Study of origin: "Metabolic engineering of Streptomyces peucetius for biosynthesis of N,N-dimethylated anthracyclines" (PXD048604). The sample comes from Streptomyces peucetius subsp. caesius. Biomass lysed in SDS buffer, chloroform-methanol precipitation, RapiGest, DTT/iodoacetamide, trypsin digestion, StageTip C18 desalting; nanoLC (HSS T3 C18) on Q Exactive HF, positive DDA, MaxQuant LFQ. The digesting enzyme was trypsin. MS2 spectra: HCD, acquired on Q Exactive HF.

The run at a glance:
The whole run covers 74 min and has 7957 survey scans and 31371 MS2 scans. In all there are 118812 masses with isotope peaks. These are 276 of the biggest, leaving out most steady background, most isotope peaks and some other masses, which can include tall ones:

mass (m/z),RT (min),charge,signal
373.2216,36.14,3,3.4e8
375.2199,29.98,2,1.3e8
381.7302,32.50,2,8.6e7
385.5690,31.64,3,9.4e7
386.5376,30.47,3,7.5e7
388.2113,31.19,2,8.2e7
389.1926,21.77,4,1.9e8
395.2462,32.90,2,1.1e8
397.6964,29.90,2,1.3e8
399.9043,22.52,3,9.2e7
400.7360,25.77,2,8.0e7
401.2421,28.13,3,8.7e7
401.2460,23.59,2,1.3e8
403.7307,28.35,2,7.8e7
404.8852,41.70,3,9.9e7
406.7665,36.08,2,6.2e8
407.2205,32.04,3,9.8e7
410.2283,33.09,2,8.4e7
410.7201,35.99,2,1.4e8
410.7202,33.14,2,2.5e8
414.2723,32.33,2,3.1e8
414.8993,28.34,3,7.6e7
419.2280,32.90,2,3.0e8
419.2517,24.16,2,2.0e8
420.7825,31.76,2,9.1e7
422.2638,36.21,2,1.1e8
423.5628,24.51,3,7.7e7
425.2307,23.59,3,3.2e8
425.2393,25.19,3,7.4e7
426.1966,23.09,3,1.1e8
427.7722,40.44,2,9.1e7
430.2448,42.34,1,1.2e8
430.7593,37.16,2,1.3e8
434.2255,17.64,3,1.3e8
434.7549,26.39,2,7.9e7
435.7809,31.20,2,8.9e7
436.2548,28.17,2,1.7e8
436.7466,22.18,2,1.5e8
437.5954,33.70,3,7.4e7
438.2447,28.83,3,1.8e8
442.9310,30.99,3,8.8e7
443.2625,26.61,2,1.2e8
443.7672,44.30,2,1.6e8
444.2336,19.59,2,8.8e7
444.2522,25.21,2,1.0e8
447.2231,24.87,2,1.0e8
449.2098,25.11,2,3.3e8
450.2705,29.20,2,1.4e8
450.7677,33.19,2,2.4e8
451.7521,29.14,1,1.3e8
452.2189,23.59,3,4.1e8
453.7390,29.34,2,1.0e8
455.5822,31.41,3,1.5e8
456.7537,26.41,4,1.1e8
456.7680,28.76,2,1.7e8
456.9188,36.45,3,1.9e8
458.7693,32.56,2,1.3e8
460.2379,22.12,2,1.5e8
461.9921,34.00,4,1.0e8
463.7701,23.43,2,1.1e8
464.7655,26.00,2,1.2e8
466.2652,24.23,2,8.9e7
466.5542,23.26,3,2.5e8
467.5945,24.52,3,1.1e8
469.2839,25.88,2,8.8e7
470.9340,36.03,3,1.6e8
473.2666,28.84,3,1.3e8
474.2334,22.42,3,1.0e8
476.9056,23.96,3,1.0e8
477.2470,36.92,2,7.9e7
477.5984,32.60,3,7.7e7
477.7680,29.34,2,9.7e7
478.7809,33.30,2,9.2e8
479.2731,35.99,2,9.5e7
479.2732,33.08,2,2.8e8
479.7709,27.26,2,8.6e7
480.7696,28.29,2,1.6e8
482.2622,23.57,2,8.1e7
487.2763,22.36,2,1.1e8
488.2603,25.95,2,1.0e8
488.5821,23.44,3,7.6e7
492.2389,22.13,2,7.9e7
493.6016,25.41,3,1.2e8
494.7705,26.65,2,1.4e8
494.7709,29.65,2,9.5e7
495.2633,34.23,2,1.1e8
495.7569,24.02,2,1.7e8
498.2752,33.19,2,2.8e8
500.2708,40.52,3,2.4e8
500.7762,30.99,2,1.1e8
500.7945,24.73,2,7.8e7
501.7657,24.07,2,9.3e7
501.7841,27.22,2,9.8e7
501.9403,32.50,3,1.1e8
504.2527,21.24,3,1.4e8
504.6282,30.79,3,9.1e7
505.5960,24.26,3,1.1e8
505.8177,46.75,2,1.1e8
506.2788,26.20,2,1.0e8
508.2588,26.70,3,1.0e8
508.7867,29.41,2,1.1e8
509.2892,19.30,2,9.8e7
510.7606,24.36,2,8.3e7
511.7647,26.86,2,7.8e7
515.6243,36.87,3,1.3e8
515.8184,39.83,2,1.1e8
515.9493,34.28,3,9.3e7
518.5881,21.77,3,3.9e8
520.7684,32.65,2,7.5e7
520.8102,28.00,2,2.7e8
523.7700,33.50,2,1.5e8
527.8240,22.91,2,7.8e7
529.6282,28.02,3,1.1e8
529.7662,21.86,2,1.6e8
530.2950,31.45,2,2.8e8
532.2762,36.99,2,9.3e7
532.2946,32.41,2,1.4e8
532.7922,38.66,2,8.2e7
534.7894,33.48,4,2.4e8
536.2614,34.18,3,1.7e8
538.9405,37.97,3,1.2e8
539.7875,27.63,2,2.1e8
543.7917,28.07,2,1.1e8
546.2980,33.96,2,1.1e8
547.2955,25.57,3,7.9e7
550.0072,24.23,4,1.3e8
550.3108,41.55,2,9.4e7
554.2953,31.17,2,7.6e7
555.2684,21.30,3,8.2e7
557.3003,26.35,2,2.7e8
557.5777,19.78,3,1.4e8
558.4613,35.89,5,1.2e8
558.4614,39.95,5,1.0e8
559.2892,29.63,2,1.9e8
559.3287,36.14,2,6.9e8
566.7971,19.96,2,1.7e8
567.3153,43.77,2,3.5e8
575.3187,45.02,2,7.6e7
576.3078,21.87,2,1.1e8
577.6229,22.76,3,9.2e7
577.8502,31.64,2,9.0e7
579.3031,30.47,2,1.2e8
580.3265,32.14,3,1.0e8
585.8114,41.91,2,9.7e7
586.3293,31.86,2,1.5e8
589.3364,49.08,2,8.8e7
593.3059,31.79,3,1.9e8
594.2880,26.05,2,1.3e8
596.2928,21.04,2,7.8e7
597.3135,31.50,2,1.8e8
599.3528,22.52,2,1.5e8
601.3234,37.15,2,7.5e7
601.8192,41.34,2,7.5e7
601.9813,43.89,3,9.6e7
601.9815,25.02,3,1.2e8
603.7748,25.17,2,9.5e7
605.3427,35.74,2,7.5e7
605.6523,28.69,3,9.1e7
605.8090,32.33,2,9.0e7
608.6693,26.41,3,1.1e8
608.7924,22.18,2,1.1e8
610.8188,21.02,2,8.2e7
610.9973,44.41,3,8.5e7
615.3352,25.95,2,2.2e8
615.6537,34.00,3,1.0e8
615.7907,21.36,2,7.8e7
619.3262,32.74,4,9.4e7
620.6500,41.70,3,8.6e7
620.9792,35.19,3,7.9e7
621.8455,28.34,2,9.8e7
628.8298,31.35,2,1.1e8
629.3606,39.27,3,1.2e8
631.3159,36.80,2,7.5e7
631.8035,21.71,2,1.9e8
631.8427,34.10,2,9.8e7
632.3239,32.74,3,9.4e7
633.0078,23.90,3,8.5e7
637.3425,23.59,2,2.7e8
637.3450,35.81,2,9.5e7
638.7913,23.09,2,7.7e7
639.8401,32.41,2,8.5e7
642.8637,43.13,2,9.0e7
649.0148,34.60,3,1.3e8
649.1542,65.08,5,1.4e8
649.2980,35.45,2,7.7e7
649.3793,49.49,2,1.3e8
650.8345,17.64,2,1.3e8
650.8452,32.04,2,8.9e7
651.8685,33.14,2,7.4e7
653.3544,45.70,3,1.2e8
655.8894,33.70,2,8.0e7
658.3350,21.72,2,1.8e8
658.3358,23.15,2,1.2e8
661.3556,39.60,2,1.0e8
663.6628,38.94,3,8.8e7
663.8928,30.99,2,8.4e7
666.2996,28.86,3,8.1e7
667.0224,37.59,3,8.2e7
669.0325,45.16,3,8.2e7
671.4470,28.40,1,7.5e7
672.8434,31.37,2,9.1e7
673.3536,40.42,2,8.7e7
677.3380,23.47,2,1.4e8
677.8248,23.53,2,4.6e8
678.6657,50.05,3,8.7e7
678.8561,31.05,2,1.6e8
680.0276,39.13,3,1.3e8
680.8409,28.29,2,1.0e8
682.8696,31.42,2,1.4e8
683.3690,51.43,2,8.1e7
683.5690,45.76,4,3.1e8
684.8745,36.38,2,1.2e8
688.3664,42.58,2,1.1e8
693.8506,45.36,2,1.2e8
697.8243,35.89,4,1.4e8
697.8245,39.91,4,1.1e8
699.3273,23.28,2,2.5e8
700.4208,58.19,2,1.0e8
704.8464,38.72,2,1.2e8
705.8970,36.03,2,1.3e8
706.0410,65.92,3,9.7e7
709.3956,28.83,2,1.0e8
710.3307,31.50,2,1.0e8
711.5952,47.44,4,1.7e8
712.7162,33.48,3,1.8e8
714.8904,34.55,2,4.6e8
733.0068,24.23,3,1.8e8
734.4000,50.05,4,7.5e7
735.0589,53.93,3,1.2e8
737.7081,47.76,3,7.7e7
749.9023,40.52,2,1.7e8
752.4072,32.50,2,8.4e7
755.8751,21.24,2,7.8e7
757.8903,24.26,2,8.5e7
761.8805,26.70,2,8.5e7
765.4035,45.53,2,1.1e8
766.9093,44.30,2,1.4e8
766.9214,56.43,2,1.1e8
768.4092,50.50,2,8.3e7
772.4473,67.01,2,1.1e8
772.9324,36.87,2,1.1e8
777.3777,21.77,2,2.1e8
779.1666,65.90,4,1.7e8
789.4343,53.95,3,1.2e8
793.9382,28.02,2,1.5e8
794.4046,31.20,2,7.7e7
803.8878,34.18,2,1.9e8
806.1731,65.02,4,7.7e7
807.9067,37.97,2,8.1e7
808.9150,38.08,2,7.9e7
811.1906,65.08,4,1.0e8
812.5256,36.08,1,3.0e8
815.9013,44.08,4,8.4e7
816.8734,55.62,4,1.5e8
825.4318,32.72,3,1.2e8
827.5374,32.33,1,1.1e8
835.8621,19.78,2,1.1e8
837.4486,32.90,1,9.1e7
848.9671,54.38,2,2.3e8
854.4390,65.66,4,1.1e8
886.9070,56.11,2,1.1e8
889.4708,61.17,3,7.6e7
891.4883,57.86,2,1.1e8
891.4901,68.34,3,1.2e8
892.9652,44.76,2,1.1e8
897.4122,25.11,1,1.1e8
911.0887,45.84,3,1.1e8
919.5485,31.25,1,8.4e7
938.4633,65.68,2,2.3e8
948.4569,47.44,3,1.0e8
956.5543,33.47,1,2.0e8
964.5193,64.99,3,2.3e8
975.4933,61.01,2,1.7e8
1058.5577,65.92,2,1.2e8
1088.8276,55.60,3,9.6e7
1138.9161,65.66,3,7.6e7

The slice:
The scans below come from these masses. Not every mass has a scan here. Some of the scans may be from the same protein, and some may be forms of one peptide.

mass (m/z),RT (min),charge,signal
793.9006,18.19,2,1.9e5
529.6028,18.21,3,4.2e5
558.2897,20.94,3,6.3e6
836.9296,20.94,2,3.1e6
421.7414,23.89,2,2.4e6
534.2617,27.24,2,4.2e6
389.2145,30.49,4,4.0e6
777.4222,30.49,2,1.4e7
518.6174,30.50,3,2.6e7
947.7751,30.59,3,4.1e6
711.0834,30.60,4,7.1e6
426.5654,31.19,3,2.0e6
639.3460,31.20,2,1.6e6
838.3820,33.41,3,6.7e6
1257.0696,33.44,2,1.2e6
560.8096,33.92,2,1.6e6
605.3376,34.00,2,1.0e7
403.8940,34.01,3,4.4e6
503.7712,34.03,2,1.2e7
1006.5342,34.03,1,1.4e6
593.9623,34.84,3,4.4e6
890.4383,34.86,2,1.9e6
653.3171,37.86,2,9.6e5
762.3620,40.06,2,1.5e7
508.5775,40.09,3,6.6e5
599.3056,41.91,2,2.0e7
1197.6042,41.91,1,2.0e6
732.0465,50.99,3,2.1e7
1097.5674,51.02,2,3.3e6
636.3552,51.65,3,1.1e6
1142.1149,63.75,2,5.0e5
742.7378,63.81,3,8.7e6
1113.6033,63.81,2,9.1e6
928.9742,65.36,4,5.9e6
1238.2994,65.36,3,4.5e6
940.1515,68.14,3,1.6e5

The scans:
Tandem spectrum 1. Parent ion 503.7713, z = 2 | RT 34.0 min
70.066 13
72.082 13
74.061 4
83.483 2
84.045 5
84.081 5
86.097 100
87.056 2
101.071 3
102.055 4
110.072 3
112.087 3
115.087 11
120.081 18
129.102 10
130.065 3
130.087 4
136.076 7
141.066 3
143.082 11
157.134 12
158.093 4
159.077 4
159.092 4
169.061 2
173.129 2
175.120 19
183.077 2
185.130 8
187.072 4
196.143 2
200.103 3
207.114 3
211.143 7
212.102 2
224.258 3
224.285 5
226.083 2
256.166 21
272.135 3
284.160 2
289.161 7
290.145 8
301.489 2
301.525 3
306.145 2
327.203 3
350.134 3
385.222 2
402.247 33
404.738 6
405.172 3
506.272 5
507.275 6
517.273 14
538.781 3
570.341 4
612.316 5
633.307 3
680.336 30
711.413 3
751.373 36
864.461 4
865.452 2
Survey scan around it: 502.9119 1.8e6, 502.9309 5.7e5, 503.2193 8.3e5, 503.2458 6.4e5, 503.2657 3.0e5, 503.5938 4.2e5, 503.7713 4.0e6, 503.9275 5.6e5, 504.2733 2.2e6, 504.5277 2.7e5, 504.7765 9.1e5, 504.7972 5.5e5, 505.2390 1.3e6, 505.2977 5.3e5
Peaks accounted for:
  175.120 y1
  289.161 y3
  402.247 y4
  517.273 y5
  680.336 y6
  751.373 y7
  864.461 y8
  143.082 b2
  256.166 b3
  327.203 b4
  158.093 y1-17
  272.135 y3-17
  385.222 y4-17
  115.087 a2
  157.134 internal AI-28
  185.130 internal AI
  350.134 internal AYD
  86.097 imm L/I
  112.087 imm R-17
  136.076 imm Y
Possible sequences:
  AAIAYDIGGR	0.99
Protein: BMP family ABC transporter substrate-binding protein (OGH68_22815, A0ABY6IAH3)

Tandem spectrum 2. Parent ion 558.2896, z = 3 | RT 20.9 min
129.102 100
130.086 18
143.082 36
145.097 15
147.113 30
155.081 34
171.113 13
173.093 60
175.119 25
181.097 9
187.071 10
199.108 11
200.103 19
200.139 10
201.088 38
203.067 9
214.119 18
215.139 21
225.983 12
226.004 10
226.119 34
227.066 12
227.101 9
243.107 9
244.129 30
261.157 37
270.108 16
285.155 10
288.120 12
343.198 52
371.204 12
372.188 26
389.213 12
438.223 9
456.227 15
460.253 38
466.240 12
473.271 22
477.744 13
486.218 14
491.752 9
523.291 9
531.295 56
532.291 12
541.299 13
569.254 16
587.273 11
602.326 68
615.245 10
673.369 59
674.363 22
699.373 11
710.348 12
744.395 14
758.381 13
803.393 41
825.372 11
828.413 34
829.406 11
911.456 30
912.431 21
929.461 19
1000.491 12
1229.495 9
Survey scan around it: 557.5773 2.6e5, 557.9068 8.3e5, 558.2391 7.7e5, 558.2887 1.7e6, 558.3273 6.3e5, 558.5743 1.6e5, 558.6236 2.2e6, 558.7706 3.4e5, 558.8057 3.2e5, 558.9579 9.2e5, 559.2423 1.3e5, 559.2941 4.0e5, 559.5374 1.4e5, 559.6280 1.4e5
Peaks accounted for:
  147.113 y1
  261.157 y2
  389.213 y3
  460.253 y4
  531.295 y5
  602.326 y6
  673.369 y7
  744.395 y8
  244.129 b2
  343.198 b3
  541.299 b5
  699.373 b7
  828.413 b8
  929.461 b9
  1000.491 b10
  129.102 y1-18
  130.086 y1-17
  371.204 y3-18
  372.188 y3-17
  226.119 b2-18
  227.101 b2-17
  523.291 b5-18
  911.456 b9-18
  912.431 b9-17
  456.227 b9-18^2+
  491.752 b10-18^2+
  143.082 internal AA
  145.097 internal TA-28
  155.081 internal TA-18
  171.113 internal PT-28
  173.093 internal TA
  181.097 internal PT-18
  187.071 internal GE
  199.108 internal PT
  200.103 internal AQ
  214.119 internal AAA
  243.107 internal QN
  270.108 internal TGE-18
  285.155 internal AAAA
  288.120 internal TGE
  486.218 internal PTTGE
Possible sequences:
  KDVPTTGETAAAAAQNK	0.99

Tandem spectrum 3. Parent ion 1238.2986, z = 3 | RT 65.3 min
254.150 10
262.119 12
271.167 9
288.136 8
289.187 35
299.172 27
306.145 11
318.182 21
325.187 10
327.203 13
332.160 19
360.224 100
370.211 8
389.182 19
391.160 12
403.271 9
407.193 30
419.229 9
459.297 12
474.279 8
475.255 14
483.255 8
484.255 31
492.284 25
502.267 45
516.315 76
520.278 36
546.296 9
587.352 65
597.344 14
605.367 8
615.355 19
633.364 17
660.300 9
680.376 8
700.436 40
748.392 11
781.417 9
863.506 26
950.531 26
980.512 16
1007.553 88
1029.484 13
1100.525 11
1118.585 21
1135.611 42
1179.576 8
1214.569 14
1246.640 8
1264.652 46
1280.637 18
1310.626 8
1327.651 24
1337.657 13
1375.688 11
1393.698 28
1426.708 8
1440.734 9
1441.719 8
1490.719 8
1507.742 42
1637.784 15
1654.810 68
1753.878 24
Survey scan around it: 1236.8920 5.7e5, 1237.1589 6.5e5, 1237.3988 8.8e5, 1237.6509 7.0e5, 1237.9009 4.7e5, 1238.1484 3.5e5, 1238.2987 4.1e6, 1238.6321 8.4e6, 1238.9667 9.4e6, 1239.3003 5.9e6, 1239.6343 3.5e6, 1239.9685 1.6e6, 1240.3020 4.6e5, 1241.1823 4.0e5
Peaks accounted for:
  289.187 y3
  360.224 y4
  459.297 y5
  516.315 y6
  587.352 y7
  700.436 y8
  863.506 y9
  950.531 y10
  1007.553 y11
  1135.611 y12
  1264.652 y13
  1393.698 y14
  1507.742 y15
  1654.810 y16
  1753.878 y17
  407.193 b4
  520.278 b5
  633.364 b6
  748.392 b7
  1280.637 b12
  1337.657 b13
  980.512 b19^2+
  1118.585 y12-17
  1246.640 y13-18
  1375.688 y14-18
  1490.719 y15-17
  1637.784 y16-17
  332.160 b3-18
  389.182 b4-18
  502.267 b5-18
  615.355 b6-18
  492.284 a5
  605.367 a6
  262.119 internal FN
  288.136 internal TFG-18
  299.172 internal NIA
  306.145 internal TFG
  318.182 internal FGL
  325.187 internal PNI
  327.203 internal NLV
  391.160 internal FNE
  419.229 internal TFGL
Possible sequences:
  TTFGLIDDTSKTGPNIANLVFNEEQGSYLAGVAAAK	0.99
Protein: BMP family ABC transporter substrate-binding protein (OGH68_22815, A0ABY6IAH3)

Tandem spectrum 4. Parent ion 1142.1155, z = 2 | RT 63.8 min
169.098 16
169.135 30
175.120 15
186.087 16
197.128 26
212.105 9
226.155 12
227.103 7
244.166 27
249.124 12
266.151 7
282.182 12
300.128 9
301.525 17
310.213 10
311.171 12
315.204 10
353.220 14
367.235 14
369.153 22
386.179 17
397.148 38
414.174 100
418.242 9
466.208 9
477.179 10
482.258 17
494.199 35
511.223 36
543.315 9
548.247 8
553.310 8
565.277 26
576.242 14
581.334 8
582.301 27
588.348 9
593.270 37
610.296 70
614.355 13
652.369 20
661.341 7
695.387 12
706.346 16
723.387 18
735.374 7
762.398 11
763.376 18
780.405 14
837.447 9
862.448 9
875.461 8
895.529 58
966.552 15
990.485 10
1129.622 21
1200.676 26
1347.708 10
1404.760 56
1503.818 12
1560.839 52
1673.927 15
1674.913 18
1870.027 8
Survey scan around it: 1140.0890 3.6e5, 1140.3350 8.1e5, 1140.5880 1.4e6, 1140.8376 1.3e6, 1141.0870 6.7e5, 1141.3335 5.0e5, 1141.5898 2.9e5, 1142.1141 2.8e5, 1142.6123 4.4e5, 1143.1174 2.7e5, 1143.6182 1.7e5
Peaks accounted for:
  244.166 y2
  315.204 y3
  543.315 y5
  614.355 y6
  895.529 y9
  966.552 y10
  1129.622 y11
  1200.676 y12
  1347.708 y13
  1404.760 y14
  1503.818 y15
  1560.839 y16
  1673.927 y17
  1870.027 y19
  186.087 b2
  300.128 b3
  414.174 b4
  511.223 b5
  610.296 b6
  723.387 b7
  780.405 b8
  226.155 y2-18
  397.148 b4-17
  494.199 b5-17
  593.270 b6-17
  706.346 b7-17
  762.398 b8-18
  763.376 b8-17
  862.448 b9-17
  386.179 a4
  582.301 a6
  695.387 a7
  169.098 internal AP
  169.135 internal PV-28
  197.128 internal PV
  212.105 internal NP
  282.182 internal PAI
  310.213 internal PVI
  311.171 internal NPV
  353.220 internal APAI
  367.235 internal PVIG
  581.334 internal PAIAEV
Possible sequences:
  (cam)-AGNNPVIGVGFAYAPAIAEVAPK	0.40
Protein: BMP family ABC transporter substrate-binding protein (OGH68_22815, A0ABY6IAH3), if the peptide is right

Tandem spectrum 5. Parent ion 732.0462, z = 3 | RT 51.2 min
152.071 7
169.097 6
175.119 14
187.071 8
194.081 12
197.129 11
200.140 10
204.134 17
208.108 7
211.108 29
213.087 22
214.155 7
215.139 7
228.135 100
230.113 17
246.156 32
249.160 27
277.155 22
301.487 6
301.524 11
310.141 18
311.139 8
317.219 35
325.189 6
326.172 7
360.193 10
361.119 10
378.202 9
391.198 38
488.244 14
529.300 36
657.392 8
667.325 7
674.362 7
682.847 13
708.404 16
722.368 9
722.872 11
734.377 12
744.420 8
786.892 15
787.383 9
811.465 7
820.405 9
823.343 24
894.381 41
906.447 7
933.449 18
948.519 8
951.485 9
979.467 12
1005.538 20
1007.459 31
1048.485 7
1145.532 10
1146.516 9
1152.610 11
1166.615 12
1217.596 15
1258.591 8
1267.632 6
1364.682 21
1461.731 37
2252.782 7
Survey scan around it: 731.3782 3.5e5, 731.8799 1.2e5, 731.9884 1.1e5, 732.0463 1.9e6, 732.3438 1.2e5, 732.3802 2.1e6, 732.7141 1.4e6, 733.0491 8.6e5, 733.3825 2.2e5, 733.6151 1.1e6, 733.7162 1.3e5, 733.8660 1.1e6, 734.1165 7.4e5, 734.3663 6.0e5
Peaks accounted for:
  204.134 y2
  317.219 y3
  529.300 y5
  657.392 y6
  744.420 y7
  948.519 y9
  1005.538 y10
  1152.610 y11
  1267.632 y12
  1364.682 y13
  682.847 y13^2+
  1461.731 y14
  228.135 b2
  391.198 b3
  722.368 y14-18^2+
  786.892 y15-17^2+
  211.108 b2-17
  200.140 a2
  197.129 internal LT-18
  213.087 internal PD
  215.139 internal LT
  230.113 internal TQ
  249.160 internal YL-28
  277.155 internal YL
  310.141 internal PPD
  326.172 internal PDL
  360.193 internal YLT-18
  378.202 internal YLT
  722.872 y14-18^2+ iso1
Possible sequences:
  VQYLTQPPDFGGFSKPDLGK	0.99
Protein: BMP family ABC transporter substrate-binding protein (OGH68_22815, A0ABY6IAH3)

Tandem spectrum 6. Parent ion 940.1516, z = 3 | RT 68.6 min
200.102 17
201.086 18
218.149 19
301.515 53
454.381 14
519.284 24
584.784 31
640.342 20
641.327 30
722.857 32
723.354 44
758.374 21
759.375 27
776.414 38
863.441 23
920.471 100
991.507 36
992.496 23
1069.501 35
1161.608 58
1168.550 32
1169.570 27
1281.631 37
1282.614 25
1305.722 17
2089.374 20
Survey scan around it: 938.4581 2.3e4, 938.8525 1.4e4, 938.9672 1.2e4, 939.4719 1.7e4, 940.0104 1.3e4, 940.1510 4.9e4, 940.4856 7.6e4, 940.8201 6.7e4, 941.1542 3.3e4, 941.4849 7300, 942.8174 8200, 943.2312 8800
Peaks accounted for:
  218.149 y2
  519.284 y5
  776.414 y8
  863.441 y9
  920.471 y10
  991.507 y11
  1161.608 y13
  640.342 b7
  1069.501 b12
  1168.550 b13
  1281.631 b14
  759.375 y8-17
  200.102 internal AQ
  201.086 internal EA
Possible sequences:
  AAAQGQLDAGADVIYAAAGLAGSGSIEATAK	0.90
Protein: BMP family ABC transporter substrate-binding protein (OGH68_22815, A0ABY6IAH3)

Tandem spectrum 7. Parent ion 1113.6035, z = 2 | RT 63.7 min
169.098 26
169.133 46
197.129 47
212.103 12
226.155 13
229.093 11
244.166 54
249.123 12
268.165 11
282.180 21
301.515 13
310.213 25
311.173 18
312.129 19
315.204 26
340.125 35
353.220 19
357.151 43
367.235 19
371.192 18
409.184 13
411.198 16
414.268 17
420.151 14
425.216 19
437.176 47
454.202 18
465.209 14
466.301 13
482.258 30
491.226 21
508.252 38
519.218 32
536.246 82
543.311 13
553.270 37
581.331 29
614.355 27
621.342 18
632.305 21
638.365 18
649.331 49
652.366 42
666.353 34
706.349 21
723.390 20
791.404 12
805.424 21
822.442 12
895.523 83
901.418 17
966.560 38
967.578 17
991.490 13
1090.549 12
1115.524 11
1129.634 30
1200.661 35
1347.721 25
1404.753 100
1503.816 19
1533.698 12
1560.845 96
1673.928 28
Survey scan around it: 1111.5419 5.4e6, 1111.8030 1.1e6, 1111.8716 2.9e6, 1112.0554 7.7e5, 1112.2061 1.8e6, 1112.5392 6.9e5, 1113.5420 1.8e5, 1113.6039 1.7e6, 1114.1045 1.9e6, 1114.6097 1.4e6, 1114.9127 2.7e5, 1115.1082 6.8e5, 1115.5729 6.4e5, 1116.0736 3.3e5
Peaks accounted for:
  244.166 y2
  315.204 y3
  414.268 y4
  543.311 y5
  614.355 y6
  895.523 y9
  966.560 y10
  1129.634 y11
  1200.661 y12
  1347.721 y13
  1404.753 y14
  1503.816 y15
  1560.845 y16
  1673.928 y17
  357.151 b4
  454.202 b5
  553.270 b6
  666.353 b7
  723.390 b8
  822.442 b9
  226.155 y2-18
  340.125 b4-17
  437.176 b5-17
  536.246 b6-17
  649.331 b7-17
  706.349 b8-17
  805.424 b9-17
  638.365 a7
  169.098 internal AP
  169.133 internal PV-28
  197.129 internal PV
  212.103 internal NP
  229.093 internal NN
  268.165 internal VAP
  282.180 internal PAI
  310.213 internal PVI
  311.173 internal NPV
  353.220 internal APAI
  367.235 internal PVIG
  371.192 internal AEVA
  425.216 internal NNPV
  466.301 internal PVIGV
  482.258 internal PAIAE
  581.331 internal PAIAEV
Possible sequences:
  AGNNPVIGVGFAYAPAIAEVAPK	0.99
Protein: BMP family ABC transporter substrate-binding protein (OGH68_22815, A0ABY6IAH3)

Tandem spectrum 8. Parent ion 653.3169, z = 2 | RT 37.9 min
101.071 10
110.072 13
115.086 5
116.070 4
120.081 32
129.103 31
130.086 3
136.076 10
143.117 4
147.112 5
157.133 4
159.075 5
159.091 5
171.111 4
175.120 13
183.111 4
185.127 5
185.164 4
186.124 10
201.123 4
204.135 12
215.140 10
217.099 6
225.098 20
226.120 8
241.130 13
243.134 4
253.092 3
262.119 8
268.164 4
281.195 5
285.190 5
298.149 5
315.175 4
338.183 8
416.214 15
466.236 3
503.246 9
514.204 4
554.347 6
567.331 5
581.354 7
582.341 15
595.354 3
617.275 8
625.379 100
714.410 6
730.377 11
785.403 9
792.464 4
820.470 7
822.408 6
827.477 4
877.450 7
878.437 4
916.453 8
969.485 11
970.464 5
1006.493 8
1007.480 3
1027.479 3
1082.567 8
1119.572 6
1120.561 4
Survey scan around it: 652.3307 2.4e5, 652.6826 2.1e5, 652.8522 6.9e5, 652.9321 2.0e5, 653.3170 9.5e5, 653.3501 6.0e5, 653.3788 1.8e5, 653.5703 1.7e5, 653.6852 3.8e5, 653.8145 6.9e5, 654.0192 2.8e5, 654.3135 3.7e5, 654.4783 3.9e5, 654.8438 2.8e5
Peaks accounted for:
  147.112 y1
  204.135 y2
  416.214 y4
  503.246 y5
  730.377 y7
  916.453 y8
  262.119 b2
  129.103 y1-18
  130.086 y1-17
  186.124 y2-18
  1027.479 y9-17
  101.071 imm Q
  120.081 imm F
  159.091 imm W
Possible sequences:
  FNQWLNSPDGK	0.99
Further peaks fit a co-eluting peptide: SHLFGAVEGYAR/2 at m/z 653.83, with y1 175.120, b2 225.098, b3 338.183, y8 822.408, y9 969.485, y10 1082.567

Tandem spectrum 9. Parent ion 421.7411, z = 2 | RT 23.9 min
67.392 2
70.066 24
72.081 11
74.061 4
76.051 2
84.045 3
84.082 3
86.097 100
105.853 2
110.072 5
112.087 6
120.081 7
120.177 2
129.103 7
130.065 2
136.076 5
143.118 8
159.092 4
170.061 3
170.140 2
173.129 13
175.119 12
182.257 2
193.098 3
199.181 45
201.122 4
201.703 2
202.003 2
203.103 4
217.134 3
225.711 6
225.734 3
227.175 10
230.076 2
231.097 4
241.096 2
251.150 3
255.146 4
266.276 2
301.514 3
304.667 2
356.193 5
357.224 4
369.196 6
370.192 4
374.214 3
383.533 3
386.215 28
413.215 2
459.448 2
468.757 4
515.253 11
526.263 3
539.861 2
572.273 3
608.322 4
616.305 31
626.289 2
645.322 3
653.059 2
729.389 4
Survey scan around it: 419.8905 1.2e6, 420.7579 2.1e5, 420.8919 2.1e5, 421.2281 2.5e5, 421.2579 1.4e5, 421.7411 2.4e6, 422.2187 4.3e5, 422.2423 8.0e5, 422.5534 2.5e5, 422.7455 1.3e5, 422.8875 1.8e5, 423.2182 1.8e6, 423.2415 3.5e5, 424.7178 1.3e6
Peaks accounted for:
  175.119 y1
  386.215 y4
  515.253 y5
  616.305 y6
  729.389 y7
  227.175 b2
  255.146 y2-17
  356.193 y7-18^2+
  199.181 a2
  203.103 internal TE-28
  231.097 internal TE
  70.066 imm P
  74.061 imm T
  84.045 imm E-18
  86.097 imm L/I
  112.087 imm R-17
Possible sequences:
  LLTEGGPR	0.98
Protein: Pyrimidine reductase family protein (OGH68_29355, A0ABY6IGW8)

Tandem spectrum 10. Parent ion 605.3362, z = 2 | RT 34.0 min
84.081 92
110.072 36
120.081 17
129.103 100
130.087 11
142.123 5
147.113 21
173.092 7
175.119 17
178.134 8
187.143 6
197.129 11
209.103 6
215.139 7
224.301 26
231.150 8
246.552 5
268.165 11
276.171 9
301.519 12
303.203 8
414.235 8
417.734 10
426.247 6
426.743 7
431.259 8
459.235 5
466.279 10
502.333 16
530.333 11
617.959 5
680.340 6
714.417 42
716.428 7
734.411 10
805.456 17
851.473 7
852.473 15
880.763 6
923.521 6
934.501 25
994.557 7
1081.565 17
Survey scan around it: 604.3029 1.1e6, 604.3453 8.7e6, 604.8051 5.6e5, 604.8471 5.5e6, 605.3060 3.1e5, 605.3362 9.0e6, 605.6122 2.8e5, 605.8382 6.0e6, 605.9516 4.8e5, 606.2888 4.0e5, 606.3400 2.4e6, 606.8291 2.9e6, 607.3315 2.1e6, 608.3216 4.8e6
Peaks accounted for:
  147.113 y1
  303.203 y3
  431.259 y4
  530.333 y5
  805.456 y8
  934.501 y9
  1081.565 y10
  276.171 b2
  680.340 b6
  129.103 y1-18
  130.087 y1-17
  414.235 y4-17
  459.235 y9-17^2+
  84.081 imm K-17
  120.081 imm F
Possible sequences:
  KFEAGFVQGVK	0.99
Protein: BMP family ABC transporter substrate-binding protein (OGH68_22815, A0ABY6IAH3)

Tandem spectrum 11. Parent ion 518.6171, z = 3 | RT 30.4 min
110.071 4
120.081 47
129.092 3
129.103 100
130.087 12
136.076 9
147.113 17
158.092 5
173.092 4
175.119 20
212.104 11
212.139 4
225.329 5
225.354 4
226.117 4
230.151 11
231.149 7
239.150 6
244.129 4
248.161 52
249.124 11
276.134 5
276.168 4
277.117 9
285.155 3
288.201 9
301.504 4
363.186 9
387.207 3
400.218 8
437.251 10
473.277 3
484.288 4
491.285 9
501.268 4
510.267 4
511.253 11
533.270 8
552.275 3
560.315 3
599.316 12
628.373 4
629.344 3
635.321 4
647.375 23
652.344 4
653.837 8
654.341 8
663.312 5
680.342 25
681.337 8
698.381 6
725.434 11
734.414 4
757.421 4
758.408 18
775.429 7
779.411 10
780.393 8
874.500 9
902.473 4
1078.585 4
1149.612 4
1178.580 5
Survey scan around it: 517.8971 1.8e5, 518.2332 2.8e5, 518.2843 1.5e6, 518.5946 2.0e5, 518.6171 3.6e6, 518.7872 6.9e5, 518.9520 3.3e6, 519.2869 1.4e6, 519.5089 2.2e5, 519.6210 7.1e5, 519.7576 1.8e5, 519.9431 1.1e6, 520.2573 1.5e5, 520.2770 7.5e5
Compared with scan 10, this peptide measures about 344.17 Da heavier. Shared peaks include that scan's b2, b6 and y1. Moved by the same mass: scan 10's y3 to 647.375 (y6 here), y4 to 775.429 (y7 here), y5 to 874.500 (y8 here), y8 to 1149.612 (y11 here).
Peaks accounted for:
  147.113 y1
  248.161 y2
  363.186 y3
  491.285 y4
  647.375 y6
  775.429 y7
  874.500 y8
  1078.585 y10
  1149.612 y11
  276.168 b2
  533.270 b5
  680.342 b6
  779.411 b7
  653.837 b12^2+
  129.103 y1-18
  130.087 y1-17
  230.151 y2-18
  173.092 y3-18^2+
  473.277 y4-18
  757.421 y7-18
  758.408 y7-17
  387.207 b3-18
  663.312 b6-17
  652.344 a6
  244.129 internal KD
  249.124 internal FE-28
  276.134 internal AGF
  277.117 internal FE
  285.155 internal VQG
  400.218 internal GVKD
  120.081 imm F
  654.341 b12^2+ iso1
Possible sequences:
  KFEAGFVQGVKDTK	0.99
Protein: BMP family ABC transporter substrate-binding protein (OGH68_22815, A0ABY6IAH3)

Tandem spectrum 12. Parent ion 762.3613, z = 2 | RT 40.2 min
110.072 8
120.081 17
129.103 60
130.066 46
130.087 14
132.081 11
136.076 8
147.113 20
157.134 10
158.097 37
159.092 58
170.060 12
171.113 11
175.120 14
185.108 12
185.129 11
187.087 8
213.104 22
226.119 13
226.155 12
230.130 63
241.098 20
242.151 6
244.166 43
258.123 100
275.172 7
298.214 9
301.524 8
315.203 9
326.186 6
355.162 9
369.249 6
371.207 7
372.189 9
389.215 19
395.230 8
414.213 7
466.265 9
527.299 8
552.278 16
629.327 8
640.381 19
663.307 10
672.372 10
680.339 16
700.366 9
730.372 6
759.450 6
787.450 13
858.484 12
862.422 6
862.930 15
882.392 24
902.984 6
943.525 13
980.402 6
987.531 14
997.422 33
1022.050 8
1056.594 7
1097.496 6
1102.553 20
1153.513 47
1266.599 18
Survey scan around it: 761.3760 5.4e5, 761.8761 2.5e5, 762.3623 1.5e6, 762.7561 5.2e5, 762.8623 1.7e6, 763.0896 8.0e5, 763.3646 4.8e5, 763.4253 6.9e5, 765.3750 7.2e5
Peaks accounted for:
  147.113 y1
  275.172 y2
  389.215 y3
  552.278 y4
  680.339 y5
  882.392 y7
  997.422 y8
  1153.513 y10
  1266.599 y11
  258.123 b2
  371.207 b3
  527.299 b5
  129.103 y1-18
  130.087 y1-17
  372.189 y3-17
  663.307 y5-17
  980.402 y8-17
  230.130 a2
  157.134 internal AI-28
  171.113 internal IG
  185.129 internal AI
  242.151 internal AIG
  136.076 imm Y
  159.092 imm W
Possible sequences:
  WAIGVDSDQYNQK	0.99
Protein: BMP family ABC transporter substrate-binding protein (OGH68_22815, A0ABY6IAH3)

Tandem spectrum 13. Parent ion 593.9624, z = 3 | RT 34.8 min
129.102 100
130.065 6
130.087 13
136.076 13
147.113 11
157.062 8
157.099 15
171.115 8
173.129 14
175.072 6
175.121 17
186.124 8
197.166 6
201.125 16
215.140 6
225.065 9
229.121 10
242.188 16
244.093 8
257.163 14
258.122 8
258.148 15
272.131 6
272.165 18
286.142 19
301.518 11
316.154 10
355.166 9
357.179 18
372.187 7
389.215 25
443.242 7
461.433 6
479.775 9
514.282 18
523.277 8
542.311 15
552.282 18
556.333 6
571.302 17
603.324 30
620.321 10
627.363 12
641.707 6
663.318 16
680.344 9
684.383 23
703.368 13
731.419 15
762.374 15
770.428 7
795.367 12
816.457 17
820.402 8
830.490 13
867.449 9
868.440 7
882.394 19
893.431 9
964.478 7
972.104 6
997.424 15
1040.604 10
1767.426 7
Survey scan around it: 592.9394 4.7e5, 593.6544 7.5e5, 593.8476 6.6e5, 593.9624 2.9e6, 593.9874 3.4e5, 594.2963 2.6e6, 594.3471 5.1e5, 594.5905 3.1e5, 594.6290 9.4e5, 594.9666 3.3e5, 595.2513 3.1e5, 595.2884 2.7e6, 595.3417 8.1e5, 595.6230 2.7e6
Against scan 12, this peptide measures about 256.16 Da heavier. Shared peaks include scan 12's y1, y3, y4, y5, y7 and y8. Moved by the same mass: that scan's b2 to 514.282 (b5 here), b3 to 627.363 (b6 here).
Peaks accounted for:
  147.113 y1
  389.215 y3
  552.282 y4
  680.344 y5
  795.367 y6
  882.394 y7
  997.424 y8
  762.374 y13^2+
  257.163 b3
  443.242 b4
  514.282 b5
  627.363 b6
  684.383 b7
  129.102 y1-18
  130.087 y1-17
  258.148 y2-17
  372.187 y3-17
  663.318 y5-17
  136.076 imm Y
Possible sequences:
  AGKWAIGVDSDQYNQK	0.99
Protein: BMP family ABC transporter substrate-binding protein (OGH68_22815, A0ABY6IAH3)

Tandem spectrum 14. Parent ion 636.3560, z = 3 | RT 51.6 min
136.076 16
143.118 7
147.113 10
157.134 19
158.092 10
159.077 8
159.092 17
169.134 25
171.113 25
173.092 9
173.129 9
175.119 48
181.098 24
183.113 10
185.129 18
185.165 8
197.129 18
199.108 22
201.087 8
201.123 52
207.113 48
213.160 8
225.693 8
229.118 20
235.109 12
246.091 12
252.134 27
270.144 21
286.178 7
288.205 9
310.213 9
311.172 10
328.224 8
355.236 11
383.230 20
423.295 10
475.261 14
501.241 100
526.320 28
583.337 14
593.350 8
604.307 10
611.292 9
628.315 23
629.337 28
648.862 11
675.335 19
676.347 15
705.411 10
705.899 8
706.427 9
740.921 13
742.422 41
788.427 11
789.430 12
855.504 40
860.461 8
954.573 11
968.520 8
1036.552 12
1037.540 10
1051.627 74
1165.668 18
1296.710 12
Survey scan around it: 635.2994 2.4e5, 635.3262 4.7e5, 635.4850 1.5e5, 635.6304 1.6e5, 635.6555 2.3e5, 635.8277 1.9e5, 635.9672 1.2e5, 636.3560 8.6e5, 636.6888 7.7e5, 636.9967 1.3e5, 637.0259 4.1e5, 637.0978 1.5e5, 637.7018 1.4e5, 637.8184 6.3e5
Peaks accounted for:
  175.119 y1
  501.241 y5
  629.337 y6
  742.422 y7
  855.504 y8
  954.573 y9
  1051.627 y10
  526.320 y10^2+
  1165.668 y11
  583.337 y11^2+
  1296.710 y12
  648.862 y12^2+
  740.921 y14^2+
  229.118 b2
  158.092 y1-17
  201.123 a2
  157.134 internal AL-28
  169.134 internal PV-28
  171.113 internal PT-28
  173.092 internal TA
  181.098 internal PT-18
  185.129 internal AL
  185.165 internal VL-28
  197.129 internal PV
  199.108 internal PT
  213.160 internal VL
  246.091 internal MN
  252.134 internal PTA-18
  270.144 internal PTA
  286.178 internal TAL
  310.213 internal PVL
  311.172 internal NPV
  383.230 internal PTAL
  423.295 internal PVLL
  628.315 internal PTALMN
Possible sequences:
  VEPTALMNPVLLKPGGDR	0.99

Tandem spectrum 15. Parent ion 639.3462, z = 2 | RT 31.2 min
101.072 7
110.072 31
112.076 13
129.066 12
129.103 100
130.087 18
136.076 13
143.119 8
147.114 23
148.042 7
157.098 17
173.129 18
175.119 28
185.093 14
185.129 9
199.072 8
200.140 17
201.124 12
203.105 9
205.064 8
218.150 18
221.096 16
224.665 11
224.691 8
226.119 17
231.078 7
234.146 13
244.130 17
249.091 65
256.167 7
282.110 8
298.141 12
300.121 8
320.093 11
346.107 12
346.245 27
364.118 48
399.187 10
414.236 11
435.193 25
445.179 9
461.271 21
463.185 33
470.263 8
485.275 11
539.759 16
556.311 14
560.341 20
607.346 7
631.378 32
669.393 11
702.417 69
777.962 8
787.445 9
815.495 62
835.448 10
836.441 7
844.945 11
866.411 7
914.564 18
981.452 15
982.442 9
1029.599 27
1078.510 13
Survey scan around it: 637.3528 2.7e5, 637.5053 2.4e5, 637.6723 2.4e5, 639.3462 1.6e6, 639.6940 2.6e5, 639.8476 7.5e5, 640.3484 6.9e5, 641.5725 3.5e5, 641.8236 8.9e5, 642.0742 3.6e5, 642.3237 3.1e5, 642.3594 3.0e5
Peaks accounted for:
  147.114 y1
  218.150 y2
  346.245 y3
  461.271 y4
  560.341 y5
  631.378 y6
  702.417 y7
  815.495 y8
  914.564 y9
  1029.599 y10
  249.091 b2
  364.118 b3
  463.185 b4
  129.103 y1-18
  130.087 y1-17
  200.140 y2-18
  201.124 y2-17
  185.093 b2-64
  231.078 b2-18
  300.121 b3-64
  346.107 b3-18
  399.187 b4-64
  445.179 b4-18
  221.096 a2
  435.193 a4
  607.346 p-64^2+
  185.129 internal IA
  244.130 internal DK
  256.167 internal IAA
  414.236 internal AVDK
Possible sequences:
  M(ox)TDVIAAVDKAK	0.99
Protein: BMP family ABC transporter substrate-binding protein (OGH68_22815, A0ABY6IAH3)

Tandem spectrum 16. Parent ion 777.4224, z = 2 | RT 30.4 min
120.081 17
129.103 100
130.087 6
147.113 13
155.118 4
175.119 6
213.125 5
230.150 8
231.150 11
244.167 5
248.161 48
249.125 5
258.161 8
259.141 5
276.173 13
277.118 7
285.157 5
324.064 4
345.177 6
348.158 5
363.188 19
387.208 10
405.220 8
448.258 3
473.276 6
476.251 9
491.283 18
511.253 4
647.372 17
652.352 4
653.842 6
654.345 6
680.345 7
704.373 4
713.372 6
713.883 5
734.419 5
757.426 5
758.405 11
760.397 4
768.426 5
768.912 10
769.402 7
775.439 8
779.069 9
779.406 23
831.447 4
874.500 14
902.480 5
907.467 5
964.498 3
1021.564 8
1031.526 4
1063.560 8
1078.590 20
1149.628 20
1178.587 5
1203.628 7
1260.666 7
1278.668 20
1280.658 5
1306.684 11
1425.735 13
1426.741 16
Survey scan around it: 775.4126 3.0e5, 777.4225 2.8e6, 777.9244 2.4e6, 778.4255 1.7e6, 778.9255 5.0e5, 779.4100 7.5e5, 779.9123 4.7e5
The same neutral mass as scan 11, at another charge and at about the same time. The peaks in common include scan 11's y2, y3, y4, y6, y7, y8, y10 and y11.
Peaks accounted for:
  147.113 y1
  248.161 y2
  363.188 y3
  491.283 y4
  647.372 y6
  775.439 y7
  874.500 y8
  1021.564 y9
  1078.590 y10
  1149.628 y11
  1278.668 y12
  1425.735 y13
  713.372 y13^2+
  276.173 b2
  476.251 b4
  680.345 b6
  779.406 b7
  907.467 b8
  964.498 b9
  1063.560 b10
  1306.684 b12
  653.842 b12^2+
  704.373 b13^2+
  129.103 y1-18
  130.087 y1-17
  230.150 y2-18
  345.177 y3-18
  473.276 y4-18
  757.426 y7-18
  758.405 y7-17
  1260.666 y12-18
  258.161 b2-18
  259.141 b2-17
  387.208 b3-18
  448.258 a4
  768.426 p-18^2+
  768.912 p-17^2+
  249.125 internal FE-28
  277.118 internal FE
  285.157 internal VQG
  348.158 internal FEA
  120.081 imm F
  654.345 b12^2+ iso1
  1426.741 y13 iso1
Possible sequences:
  KFEAGFVQGVKDTK	0.99
Protein: BMP family ABC transporter substrate-binding protein (OGH68_22815, A0ABY6IAH3)

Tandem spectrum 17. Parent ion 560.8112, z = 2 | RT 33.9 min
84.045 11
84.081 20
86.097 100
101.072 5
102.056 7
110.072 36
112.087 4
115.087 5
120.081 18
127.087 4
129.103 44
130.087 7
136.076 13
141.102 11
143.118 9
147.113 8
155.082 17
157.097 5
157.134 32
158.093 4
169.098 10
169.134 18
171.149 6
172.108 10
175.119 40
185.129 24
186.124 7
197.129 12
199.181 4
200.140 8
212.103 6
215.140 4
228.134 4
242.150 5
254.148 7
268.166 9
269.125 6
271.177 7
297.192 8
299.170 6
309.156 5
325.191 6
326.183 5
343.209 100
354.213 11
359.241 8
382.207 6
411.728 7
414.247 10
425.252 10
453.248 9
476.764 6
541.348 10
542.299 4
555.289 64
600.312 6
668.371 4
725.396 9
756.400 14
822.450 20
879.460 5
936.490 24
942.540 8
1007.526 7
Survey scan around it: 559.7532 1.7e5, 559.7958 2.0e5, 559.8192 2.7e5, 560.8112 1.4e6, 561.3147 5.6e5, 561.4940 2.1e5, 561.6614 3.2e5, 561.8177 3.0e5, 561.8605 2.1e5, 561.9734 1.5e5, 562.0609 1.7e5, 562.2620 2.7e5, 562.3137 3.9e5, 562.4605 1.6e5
Peaks accounted for:
  175.119 y1
  343.209 y3
  555.289 y5
  668.371 y6
  725.396 y7
  822.450 y8
  411.728 y8^2+
  936.490 y10
  1007.526 y11
  185.129 b2
  242.150 b3
  299.170 b4
  453.248 b6
  158.093 y1-17
  326.183 y3-17
  157.134 a2
  271.177 a4
  425.252 a6
  127.087 internal GP-28
  141.102 internal PA-28
  155.082 internal GP
  169.098 internal PA
  212.103 internal GGP
  268.166 internal PGL
  269.125 internal GGPG
  86.097 imm L/I
  112.087 imm R-17
Possible sequences:
  IAGGPGLPDPAR	0.99
Protein: Pyrimidine reductase family protein (OGH68_29355, A0ABY6IGW8)

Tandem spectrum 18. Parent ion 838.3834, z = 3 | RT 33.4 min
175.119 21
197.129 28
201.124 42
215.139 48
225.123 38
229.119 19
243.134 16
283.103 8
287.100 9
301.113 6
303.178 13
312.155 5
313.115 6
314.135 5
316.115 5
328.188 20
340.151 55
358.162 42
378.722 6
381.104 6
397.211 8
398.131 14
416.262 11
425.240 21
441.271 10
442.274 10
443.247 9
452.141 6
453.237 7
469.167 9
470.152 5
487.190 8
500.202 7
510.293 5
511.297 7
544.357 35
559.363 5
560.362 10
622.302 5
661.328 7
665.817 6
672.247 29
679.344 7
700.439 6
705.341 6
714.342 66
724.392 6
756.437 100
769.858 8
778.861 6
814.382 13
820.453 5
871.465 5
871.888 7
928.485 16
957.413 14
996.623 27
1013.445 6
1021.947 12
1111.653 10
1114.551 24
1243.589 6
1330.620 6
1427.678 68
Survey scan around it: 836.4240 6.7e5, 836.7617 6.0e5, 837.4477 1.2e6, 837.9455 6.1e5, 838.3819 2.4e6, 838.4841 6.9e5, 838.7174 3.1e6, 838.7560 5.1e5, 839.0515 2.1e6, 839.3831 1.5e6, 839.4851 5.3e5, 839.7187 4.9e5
Peaks accounted for:
  175.119 y1
  303.178 y2
  416.262 y3
  544.357 y4
  756.437 y6
  378.722 y6^2+
  871.465 y7
  928.485 y8
  1114.551 y10
  1243.589 y11
  622.302 y11^2+
  1330.620 y12
  665.817 y12^2+
  1427.678 y13
  714.342 y13^2+
  778.861 y14^2+
  814.382 y15^2+
  871.888 y16^2+
  1021.947 y19^2+
  243.134 b2
  358.162 b3
  957.413 b9
  705.341 y13-18^2+
  769.858 y14-18^2+
  1013.445 y19-17^2+
  225.123 b2-18
  340.151 b3-18
  453.237 b4-18
  215.139 a2
  201.124 internal LD-28
  229.119 internal LD
  283.103 internal EGN-18
  287.100 internal GND
  301.113 internal EGN
  314.135 internal EPS
  316.115 internal DAE
  500.202 internal PSEGE
Possible sequences:
  ELDIEGNDAEPSEGEGDPDKIQR	0.99
Protein: BMP family ABC transporter substrate-binding protein (OGH68_22815, A0ABY6IAH3)

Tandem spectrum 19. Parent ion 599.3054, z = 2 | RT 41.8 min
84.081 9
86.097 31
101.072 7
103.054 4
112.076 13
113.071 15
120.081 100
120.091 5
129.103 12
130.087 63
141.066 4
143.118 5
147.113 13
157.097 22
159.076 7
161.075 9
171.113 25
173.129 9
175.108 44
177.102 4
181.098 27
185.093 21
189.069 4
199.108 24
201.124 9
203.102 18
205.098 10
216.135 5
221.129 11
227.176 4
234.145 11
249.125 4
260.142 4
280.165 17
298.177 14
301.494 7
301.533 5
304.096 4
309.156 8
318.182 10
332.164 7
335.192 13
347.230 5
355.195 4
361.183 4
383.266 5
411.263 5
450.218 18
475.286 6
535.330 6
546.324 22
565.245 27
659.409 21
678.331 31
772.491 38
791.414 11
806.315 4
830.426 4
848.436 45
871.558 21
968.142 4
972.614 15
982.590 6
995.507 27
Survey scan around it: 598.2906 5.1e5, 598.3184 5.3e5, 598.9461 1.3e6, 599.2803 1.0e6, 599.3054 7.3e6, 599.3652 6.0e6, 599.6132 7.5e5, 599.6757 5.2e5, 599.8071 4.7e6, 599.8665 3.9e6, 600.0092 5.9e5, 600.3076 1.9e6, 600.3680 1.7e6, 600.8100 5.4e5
Peaks accounted for:
  147.113 y1
  234.145 y2
  335.192 y3
  450.218 y4
  565.245 y5
  678.331 y6
  791.414 y7
  848.436 y8
  995.507 y9
  203.102 b2
  129.103 y1-18
  130.087 y1-17
  216.135 y2-18
  830.426 y8-18
  185.093 b2-18
  332.164 b3-18
  175.108 a2
  143.118 internal GL-28
  171.113 internal GL
  177.102 internal FG-28
  205.098 internal FG
  221.129 internal TF-28
  227.176 internal LI
  249.125 internal TF
  318.182 internal FGL
  84.081 imm K-17
  86.097 imm L/I
  120.081 imm F
Possible sequences:
  TTFGLIDDTSK	0.99
Protein: BMP family ABC transporter substrate-binding protein (OGH68_22815, A0ABY6IAH3)
Further peaks fit a co-eluting peptide: GAPTVILAQTVK/2 at m/z 599.37, with y3 347.230, y4 475.286, y5 546.324, y6 659.409, y7 772.491, y8 871.558, y9 972.614

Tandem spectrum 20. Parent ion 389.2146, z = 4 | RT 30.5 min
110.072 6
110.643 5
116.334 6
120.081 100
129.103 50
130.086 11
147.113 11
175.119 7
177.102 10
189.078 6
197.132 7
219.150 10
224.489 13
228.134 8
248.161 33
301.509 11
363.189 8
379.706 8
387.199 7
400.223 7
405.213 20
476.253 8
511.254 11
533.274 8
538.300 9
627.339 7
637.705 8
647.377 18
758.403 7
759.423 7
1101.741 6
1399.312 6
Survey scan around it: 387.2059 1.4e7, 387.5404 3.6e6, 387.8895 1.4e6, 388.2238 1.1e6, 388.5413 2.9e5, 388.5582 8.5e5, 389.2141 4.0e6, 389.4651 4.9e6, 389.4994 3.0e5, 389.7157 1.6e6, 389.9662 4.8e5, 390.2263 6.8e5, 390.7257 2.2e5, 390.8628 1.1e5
Same neutral mass as scan 11, in a different charge state and at about the same time. Recurring here: that scan's b5, y1, y2, y3 and y6.
Peaks accounted for:
  147.113 y1
  248.161 y2
  363.189 y3
  647.377 y6
  405.213 b3
  476.253 b4
  533.274 b5
  129.103 y1-18
  130.086 y1-17
  758.403 y7-17
  379.706 y7-17^2+
  387.199 b3-18
  228.134 internal VQ
  400.223 internal GVKD
  120.081 imm F
Possible sequences:
  KFEAGFVQGVKDTK	0.99
Protein: BMP family ABC transporter substrate-binding protein (OGH68_22815, A0ABY6IAH3)

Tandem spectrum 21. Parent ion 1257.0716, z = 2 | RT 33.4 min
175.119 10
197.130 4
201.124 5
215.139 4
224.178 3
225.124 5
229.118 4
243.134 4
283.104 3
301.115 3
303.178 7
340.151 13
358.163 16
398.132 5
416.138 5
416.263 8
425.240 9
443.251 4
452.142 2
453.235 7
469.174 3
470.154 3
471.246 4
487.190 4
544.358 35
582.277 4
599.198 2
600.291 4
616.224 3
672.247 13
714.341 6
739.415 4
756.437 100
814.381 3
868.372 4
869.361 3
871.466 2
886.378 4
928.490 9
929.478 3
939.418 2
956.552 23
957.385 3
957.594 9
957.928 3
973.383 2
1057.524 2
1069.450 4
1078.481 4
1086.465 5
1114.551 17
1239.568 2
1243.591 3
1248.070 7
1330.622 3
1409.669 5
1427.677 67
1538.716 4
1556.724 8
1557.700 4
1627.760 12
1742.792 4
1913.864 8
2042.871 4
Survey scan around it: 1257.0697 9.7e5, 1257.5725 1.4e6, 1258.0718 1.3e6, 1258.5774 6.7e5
Same neutral mass as scan 18, at another charge and at about the same time. Recurring here: that scan's y7, y8, y10, y11, y12, y13, y13^2+ and y15^2+.
Peaks accounted for:
  175.119 y1
  303.178 y2
  416.263 y3
  544.358 y4
  756.437 y6
  871.466 y7
  928.490 y8
  1057.524 y9
  1114.551 y10
  1243.591 y11
  1330.622 y12
  1427.677 y13
  714.341 y13^2+
  1556.724 y14
  1627.760 y15
  814.381 y15^2+
  1742.792 y16
  1913.864 y18
  2042.871 y19
  1078.481 y20^2+
  243.134 b2
  358.163 b3
  471.246 b4
  600.291 b5
  886.378 b8
  1086.465 b10
  739.415 y6-17
  1409.669 y13-18
  1538.716 y14-18
  225.124 b2-18
  340.151 b3-18
  453.235 b4-18
  582.277 b5-18
  868.372 b8-18
  869.361 b8-17
  939.418 b9-18
  215.139 a2
  443.251 a4
  1248.070 p-18^2+
  201.124 internal LD-28
  229.118 internal LD
  283.104 internal EGN-18
  301.115 internal EGN
Possible sequences:
  ELDIEGNDAEPSEGEGDPDKIQR	0.99
Protein: BMP family ABC transporter substrate-binding protein (OGH68_22815, A0ABY6IAH3)

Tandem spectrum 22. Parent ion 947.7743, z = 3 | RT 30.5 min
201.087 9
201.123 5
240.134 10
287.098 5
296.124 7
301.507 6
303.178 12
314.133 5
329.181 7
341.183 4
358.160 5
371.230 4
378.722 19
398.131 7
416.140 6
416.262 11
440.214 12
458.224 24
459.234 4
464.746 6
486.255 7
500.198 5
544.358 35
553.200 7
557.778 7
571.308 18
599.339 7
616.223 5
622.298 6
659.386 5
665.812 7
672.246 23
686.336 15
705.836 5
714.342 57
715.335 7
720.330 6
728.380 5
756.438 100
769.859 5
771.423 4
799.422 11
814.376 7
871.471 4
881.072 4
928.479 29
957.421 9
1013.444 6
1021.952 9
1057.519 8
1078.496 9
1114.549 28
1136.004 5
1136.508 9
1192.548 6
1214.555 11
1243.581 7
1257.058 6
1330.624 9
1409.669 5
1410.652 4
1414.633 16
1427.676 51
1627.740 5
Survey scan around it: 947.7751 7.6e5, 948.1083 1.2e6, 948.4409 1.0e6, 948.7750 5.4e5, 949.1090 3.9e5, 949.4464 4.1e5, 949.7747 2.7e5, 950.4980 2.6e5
Compared with scan 21, this peptide measures about 328.17 Da heavier. Recurring here: that scan's y10, y11, y12, y13, y13^2+, y15, y15^2+ and y20^2+. Shifted by that mass: scan 21's b2 to 571.308 (b5 here), b3 to 686.336 (b6 here), b4 to 799.422 (b7 here), b8 to 1214.555 (b11 here), b10 to 1414.633 (b13 here).
Peaks accounted for:
  303.178 y2
  416.262 y3
  544.358 y4
  659.386 y5
  756.438 y6
  378.722 y6^2+
  871.471 y7
  464.746 y8^2+
  1057.519 y9
  1114.549 y10
  557.778 y10^2+
  1243.581 y11
  622.298 y11^2+
  1330.624 y12
  665.812 y12^2+
  1427.676 y13
  714.342 y13^2+
  1627.740 y15
  814.376 y15^2+
  1021.952 y19^2+
  1078.496 y20^2+
  1136.004 y21^2+
  1192.548 y22^2+
  1257.058 y23^2+
  201.087 b2
  329.181 b3
  458.224 b4
  571.308 b5
  686.336 b6
  799.422 b7
  1214.555 b11
  1414.633 b13
  957.421 b18^2+
  1409.669 y13-18
  1410.652 y13-17
  705.836 y13-17^2+
  769.859 y14-18^2+
  1013.444 y19-17^2+
  440.214 b4-18
  771.423 a7
  287.098 internal GND
  296.124 internal EPS-18
  314.133 internal EPS
  341.183 internal PDK
  358.160 internal ELD
  371.230 internal KEL
  416.140 internal EGND
  486.255 internal KELD
  500.198 internal PSEGE
  1136.508 y21^2+ iso1
Possible sequences:
  AEKELDIEGNDAEPSEGEGDPDKIQR	0.99
Protein: BMP family ABC transporter substrate-binding protein (OGH68_22815, A0ABY6IAH3)

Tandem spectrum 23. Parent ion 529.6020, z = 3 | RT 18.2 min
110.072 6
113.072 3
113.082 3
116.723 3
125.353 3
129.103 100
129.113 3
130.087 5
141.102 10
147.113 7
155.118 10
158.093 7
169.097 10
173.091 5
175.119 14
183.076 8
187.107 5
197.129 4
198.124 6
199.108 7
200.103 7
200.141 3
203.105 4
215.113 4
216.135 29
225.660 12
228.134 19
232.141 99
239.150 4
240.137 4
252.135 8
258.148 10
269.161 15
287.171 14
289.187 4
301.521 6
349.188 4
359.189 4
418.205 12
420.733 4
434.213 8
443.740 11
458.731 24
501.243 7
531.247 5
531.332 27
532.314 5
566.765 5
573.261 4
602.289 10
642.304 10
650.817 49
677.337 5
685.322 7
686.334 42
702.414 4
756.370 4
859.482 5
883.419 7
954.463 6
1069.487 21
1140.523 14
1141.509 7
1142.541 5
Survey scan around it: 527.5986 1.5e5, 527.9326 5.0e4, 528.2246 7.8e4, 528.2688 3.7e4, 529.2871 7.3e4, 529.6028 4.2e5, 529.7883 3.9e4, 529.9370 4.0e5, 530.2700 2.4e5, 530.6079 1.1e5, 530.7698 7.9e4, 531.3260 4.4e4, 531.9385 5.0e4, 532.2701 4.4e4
Peaks accounted for:
  175.119 y1
  232.141 y2
  418.205 y4
  458.731 y8^2+
  566.765 y10^2+
  602.289 y11^2+
  650.817 y12^2+
  434.213 y12^3+
  686.334 y13^2+
  216.135 b2
  287.171 b3
  228.134 b5^2+
  158.093 y1-17
  215.113 y2-17
  642.304 y12-17^2+
  198.124 b2-18
  199.108 b2-17
  269.161 b3-18
  141.102 internal AP-28
  169.097 internal AP
  173.091 internal AT
  200.141 internal KA
  240.137 internal APA
  129.113 imm R
Possible sequences:
  SKAPATDNRLDADGR	0.99

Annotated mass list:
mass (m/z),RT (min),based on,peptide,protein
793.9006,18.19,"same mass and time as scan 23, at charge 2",SKAPATDNRLDADGR,-
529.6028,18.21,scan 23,SKAPATDNRLDADGR,-
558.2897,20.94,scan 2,KDVPTTGETAAAAAQNK,-
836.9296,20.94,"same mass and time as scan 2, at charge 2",KDVPTTGETAAAAAQNK,-
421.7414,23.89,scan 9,LLTEGGPR,Pyrimidine reductase family protein (A0ABY6IGW8)
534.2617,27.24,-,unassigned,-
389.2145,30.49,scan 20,KFEAGFVQGVKDTK,BMP family ABC transporter substrate-binding protein (A0ABY6IAH3)
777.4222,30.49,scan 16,KFEAGFVQGVKDTK,BMP family ABC transporter substrate-binding protein (A0ABY6IAH3)
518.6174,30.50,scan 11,KFEAGFVQGVKDTK,BMP family ABC transporter substrate-binding protein (A0ABY6IAH3)
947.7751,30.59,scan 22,AEKELDIEGNDAEPSEGEGDPDKIQR,BMP family ABC transporter substrate-binding protein (A0ABY6IAH3)
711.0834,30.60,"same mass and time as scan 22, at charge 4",AEKELDIEGNDAEPSEGEGDPDKIQR,BMP family ABC transporter substrate-binding protein (A0ABY6IAH3)
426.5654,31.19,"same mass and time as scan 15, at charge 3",M(ox)TDVIAAVDKAK,BMP family ABC transporter substrate-binding protein (A0ABY6IAH3)
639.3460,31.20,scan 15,M(ox)TDVIAAVDKAK,BMP family ABC transporter substrate-binding protein (A0ABY6IAH3)
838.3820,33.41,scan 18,ELDIEGNDAEPSEGEGDPDKIQR,BMP family ABC transporter substrate-binding protein (A0ABY6IAH3)
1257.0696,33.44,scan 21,ELDIEGNDAEPSEGEGDPDKIQR,BMP family ABC transporter substrate-binding protein (A0ABY6IAH3)
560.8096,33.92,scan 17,IAGGPGLPDPAR,Pyrimidine reductase family protein (A0ABY6IGW8)
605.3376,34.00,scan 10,KFEAGFVQGVK,BMP family ABC transporter substrate-binding protein (A0ABY6IAH3)
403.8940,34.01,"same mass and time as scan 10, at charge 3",KFEAGFVQGVK,BMP family ABC transporter substrate-binding protein (A0ABY6IAH3)
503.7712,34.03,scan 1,AAIAYDIGGR,BMP family ABC transporter substrate-binding protein (A0ABY6IAH3)
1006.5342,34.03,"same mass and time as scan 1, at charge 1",AAIAYDIGGR,BMP family ABC transporter substrate-binding protein (A0ABY6IAH3)
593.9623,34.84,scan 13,AGKWAIGVDSDQYNQK,BMP family ABC transporter substrate-binding protein (A0ABY6IAH3)
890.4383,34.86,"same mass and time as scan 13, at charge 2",AGKWAIGVDSDQYNQK,BMP family ABC transporter substrate-binding protein (A0ABY6IAH3)
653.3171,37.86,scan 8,FNQWLNSPDGK,-
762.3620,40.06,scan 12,WAIGVDSDQYNQK,BMP family ABC transporter substrate-binding protein (A0ABY6IAH3)
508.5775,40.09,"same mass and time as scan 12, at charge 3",WAIGVDSDQYNQK,BMP family ABC transporter substrate-binding protein (A0ABY6IAH3)
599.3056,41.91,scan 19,TTFGLIDDTSK,BMP family ABC transporter substrate-binding protein (A0ABY6IAH3)
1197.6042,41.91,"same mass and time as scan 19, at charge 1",TTFGLIDDTSK,BMP family ABC transporter substrate-binding protein (A0ABY6IAH3)
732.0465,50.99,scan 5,VQYLTQPPDFGGFSKPDLGK,BMP family ABC transporter substrate-binding protein (A0ABY6IAH3)
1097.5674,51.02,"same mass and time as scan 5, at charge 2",VQYLTQPPDFGGFSKPDLGK,BMP family ABC transporter substrate-binding protein (A0ABY6IAH3)
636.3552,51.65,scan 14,VEPTALMNPVLLKPGGDR,-
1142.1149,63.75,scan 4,(cam)-AGNNPVIGVGFAYAPAIAEVAPK (only a guess),"BMP family ABC transporter substrate-binding protein (A0ABY6IAH3), if the peptide is right"
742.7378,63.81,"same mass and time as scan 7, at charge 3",AGNNPVIGVGFAYAPAIAEVAPK,BMP family ABC transporter substrate-binding protein (A0ABY6IAH3)
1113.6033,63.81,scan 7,AGNNPVIGVGFAYAPAIAEVAPK,BMP family ABC transporter substrate-binding protein (A0ABY6IAH3)
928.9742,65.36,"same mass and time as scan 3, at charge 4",TTFGLIDDTSKTGPNIANLVFNEEQGSYLAGVAAAK,BMP family ABC transporter substrate-binding protein (A0ABY6IAH3)
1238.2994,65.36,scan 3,TTFGLIDDTSKTGPNIANLVFNEEQGSYLAGVAAAK,BMP family ABC transporter substrate-binding protein (A0ABY6IAH3)
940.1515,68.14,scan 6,AAAQGQLDAGADVIYAAAGLAGSGSIEATAK,BMP family ABC transporter substrate-binding protein (A0ABY6IAH3)

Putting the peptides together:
- Scans 1, 3, 5, 6, 7, 10, 11, 12, 13, 15, 16, 18, 19, 20, 21 and 22: 13 peptides of BMP family ABC transporter substrate-binding protein (OGH68_22815, A0ABY6IAH3). These scans cover residues 42-51, 67-92, 99-121, 125-160, 180-193, 200-266 and 325-336 of its 350 residues. Scan 4 may belong here too.
- Scans 9 and 17: 2 peptides of Pyrimidine reductase family protein (OGH68_29355, A0ABY6IGW8). These scans cover residues 211-218 and 248-259 of its 279 residues.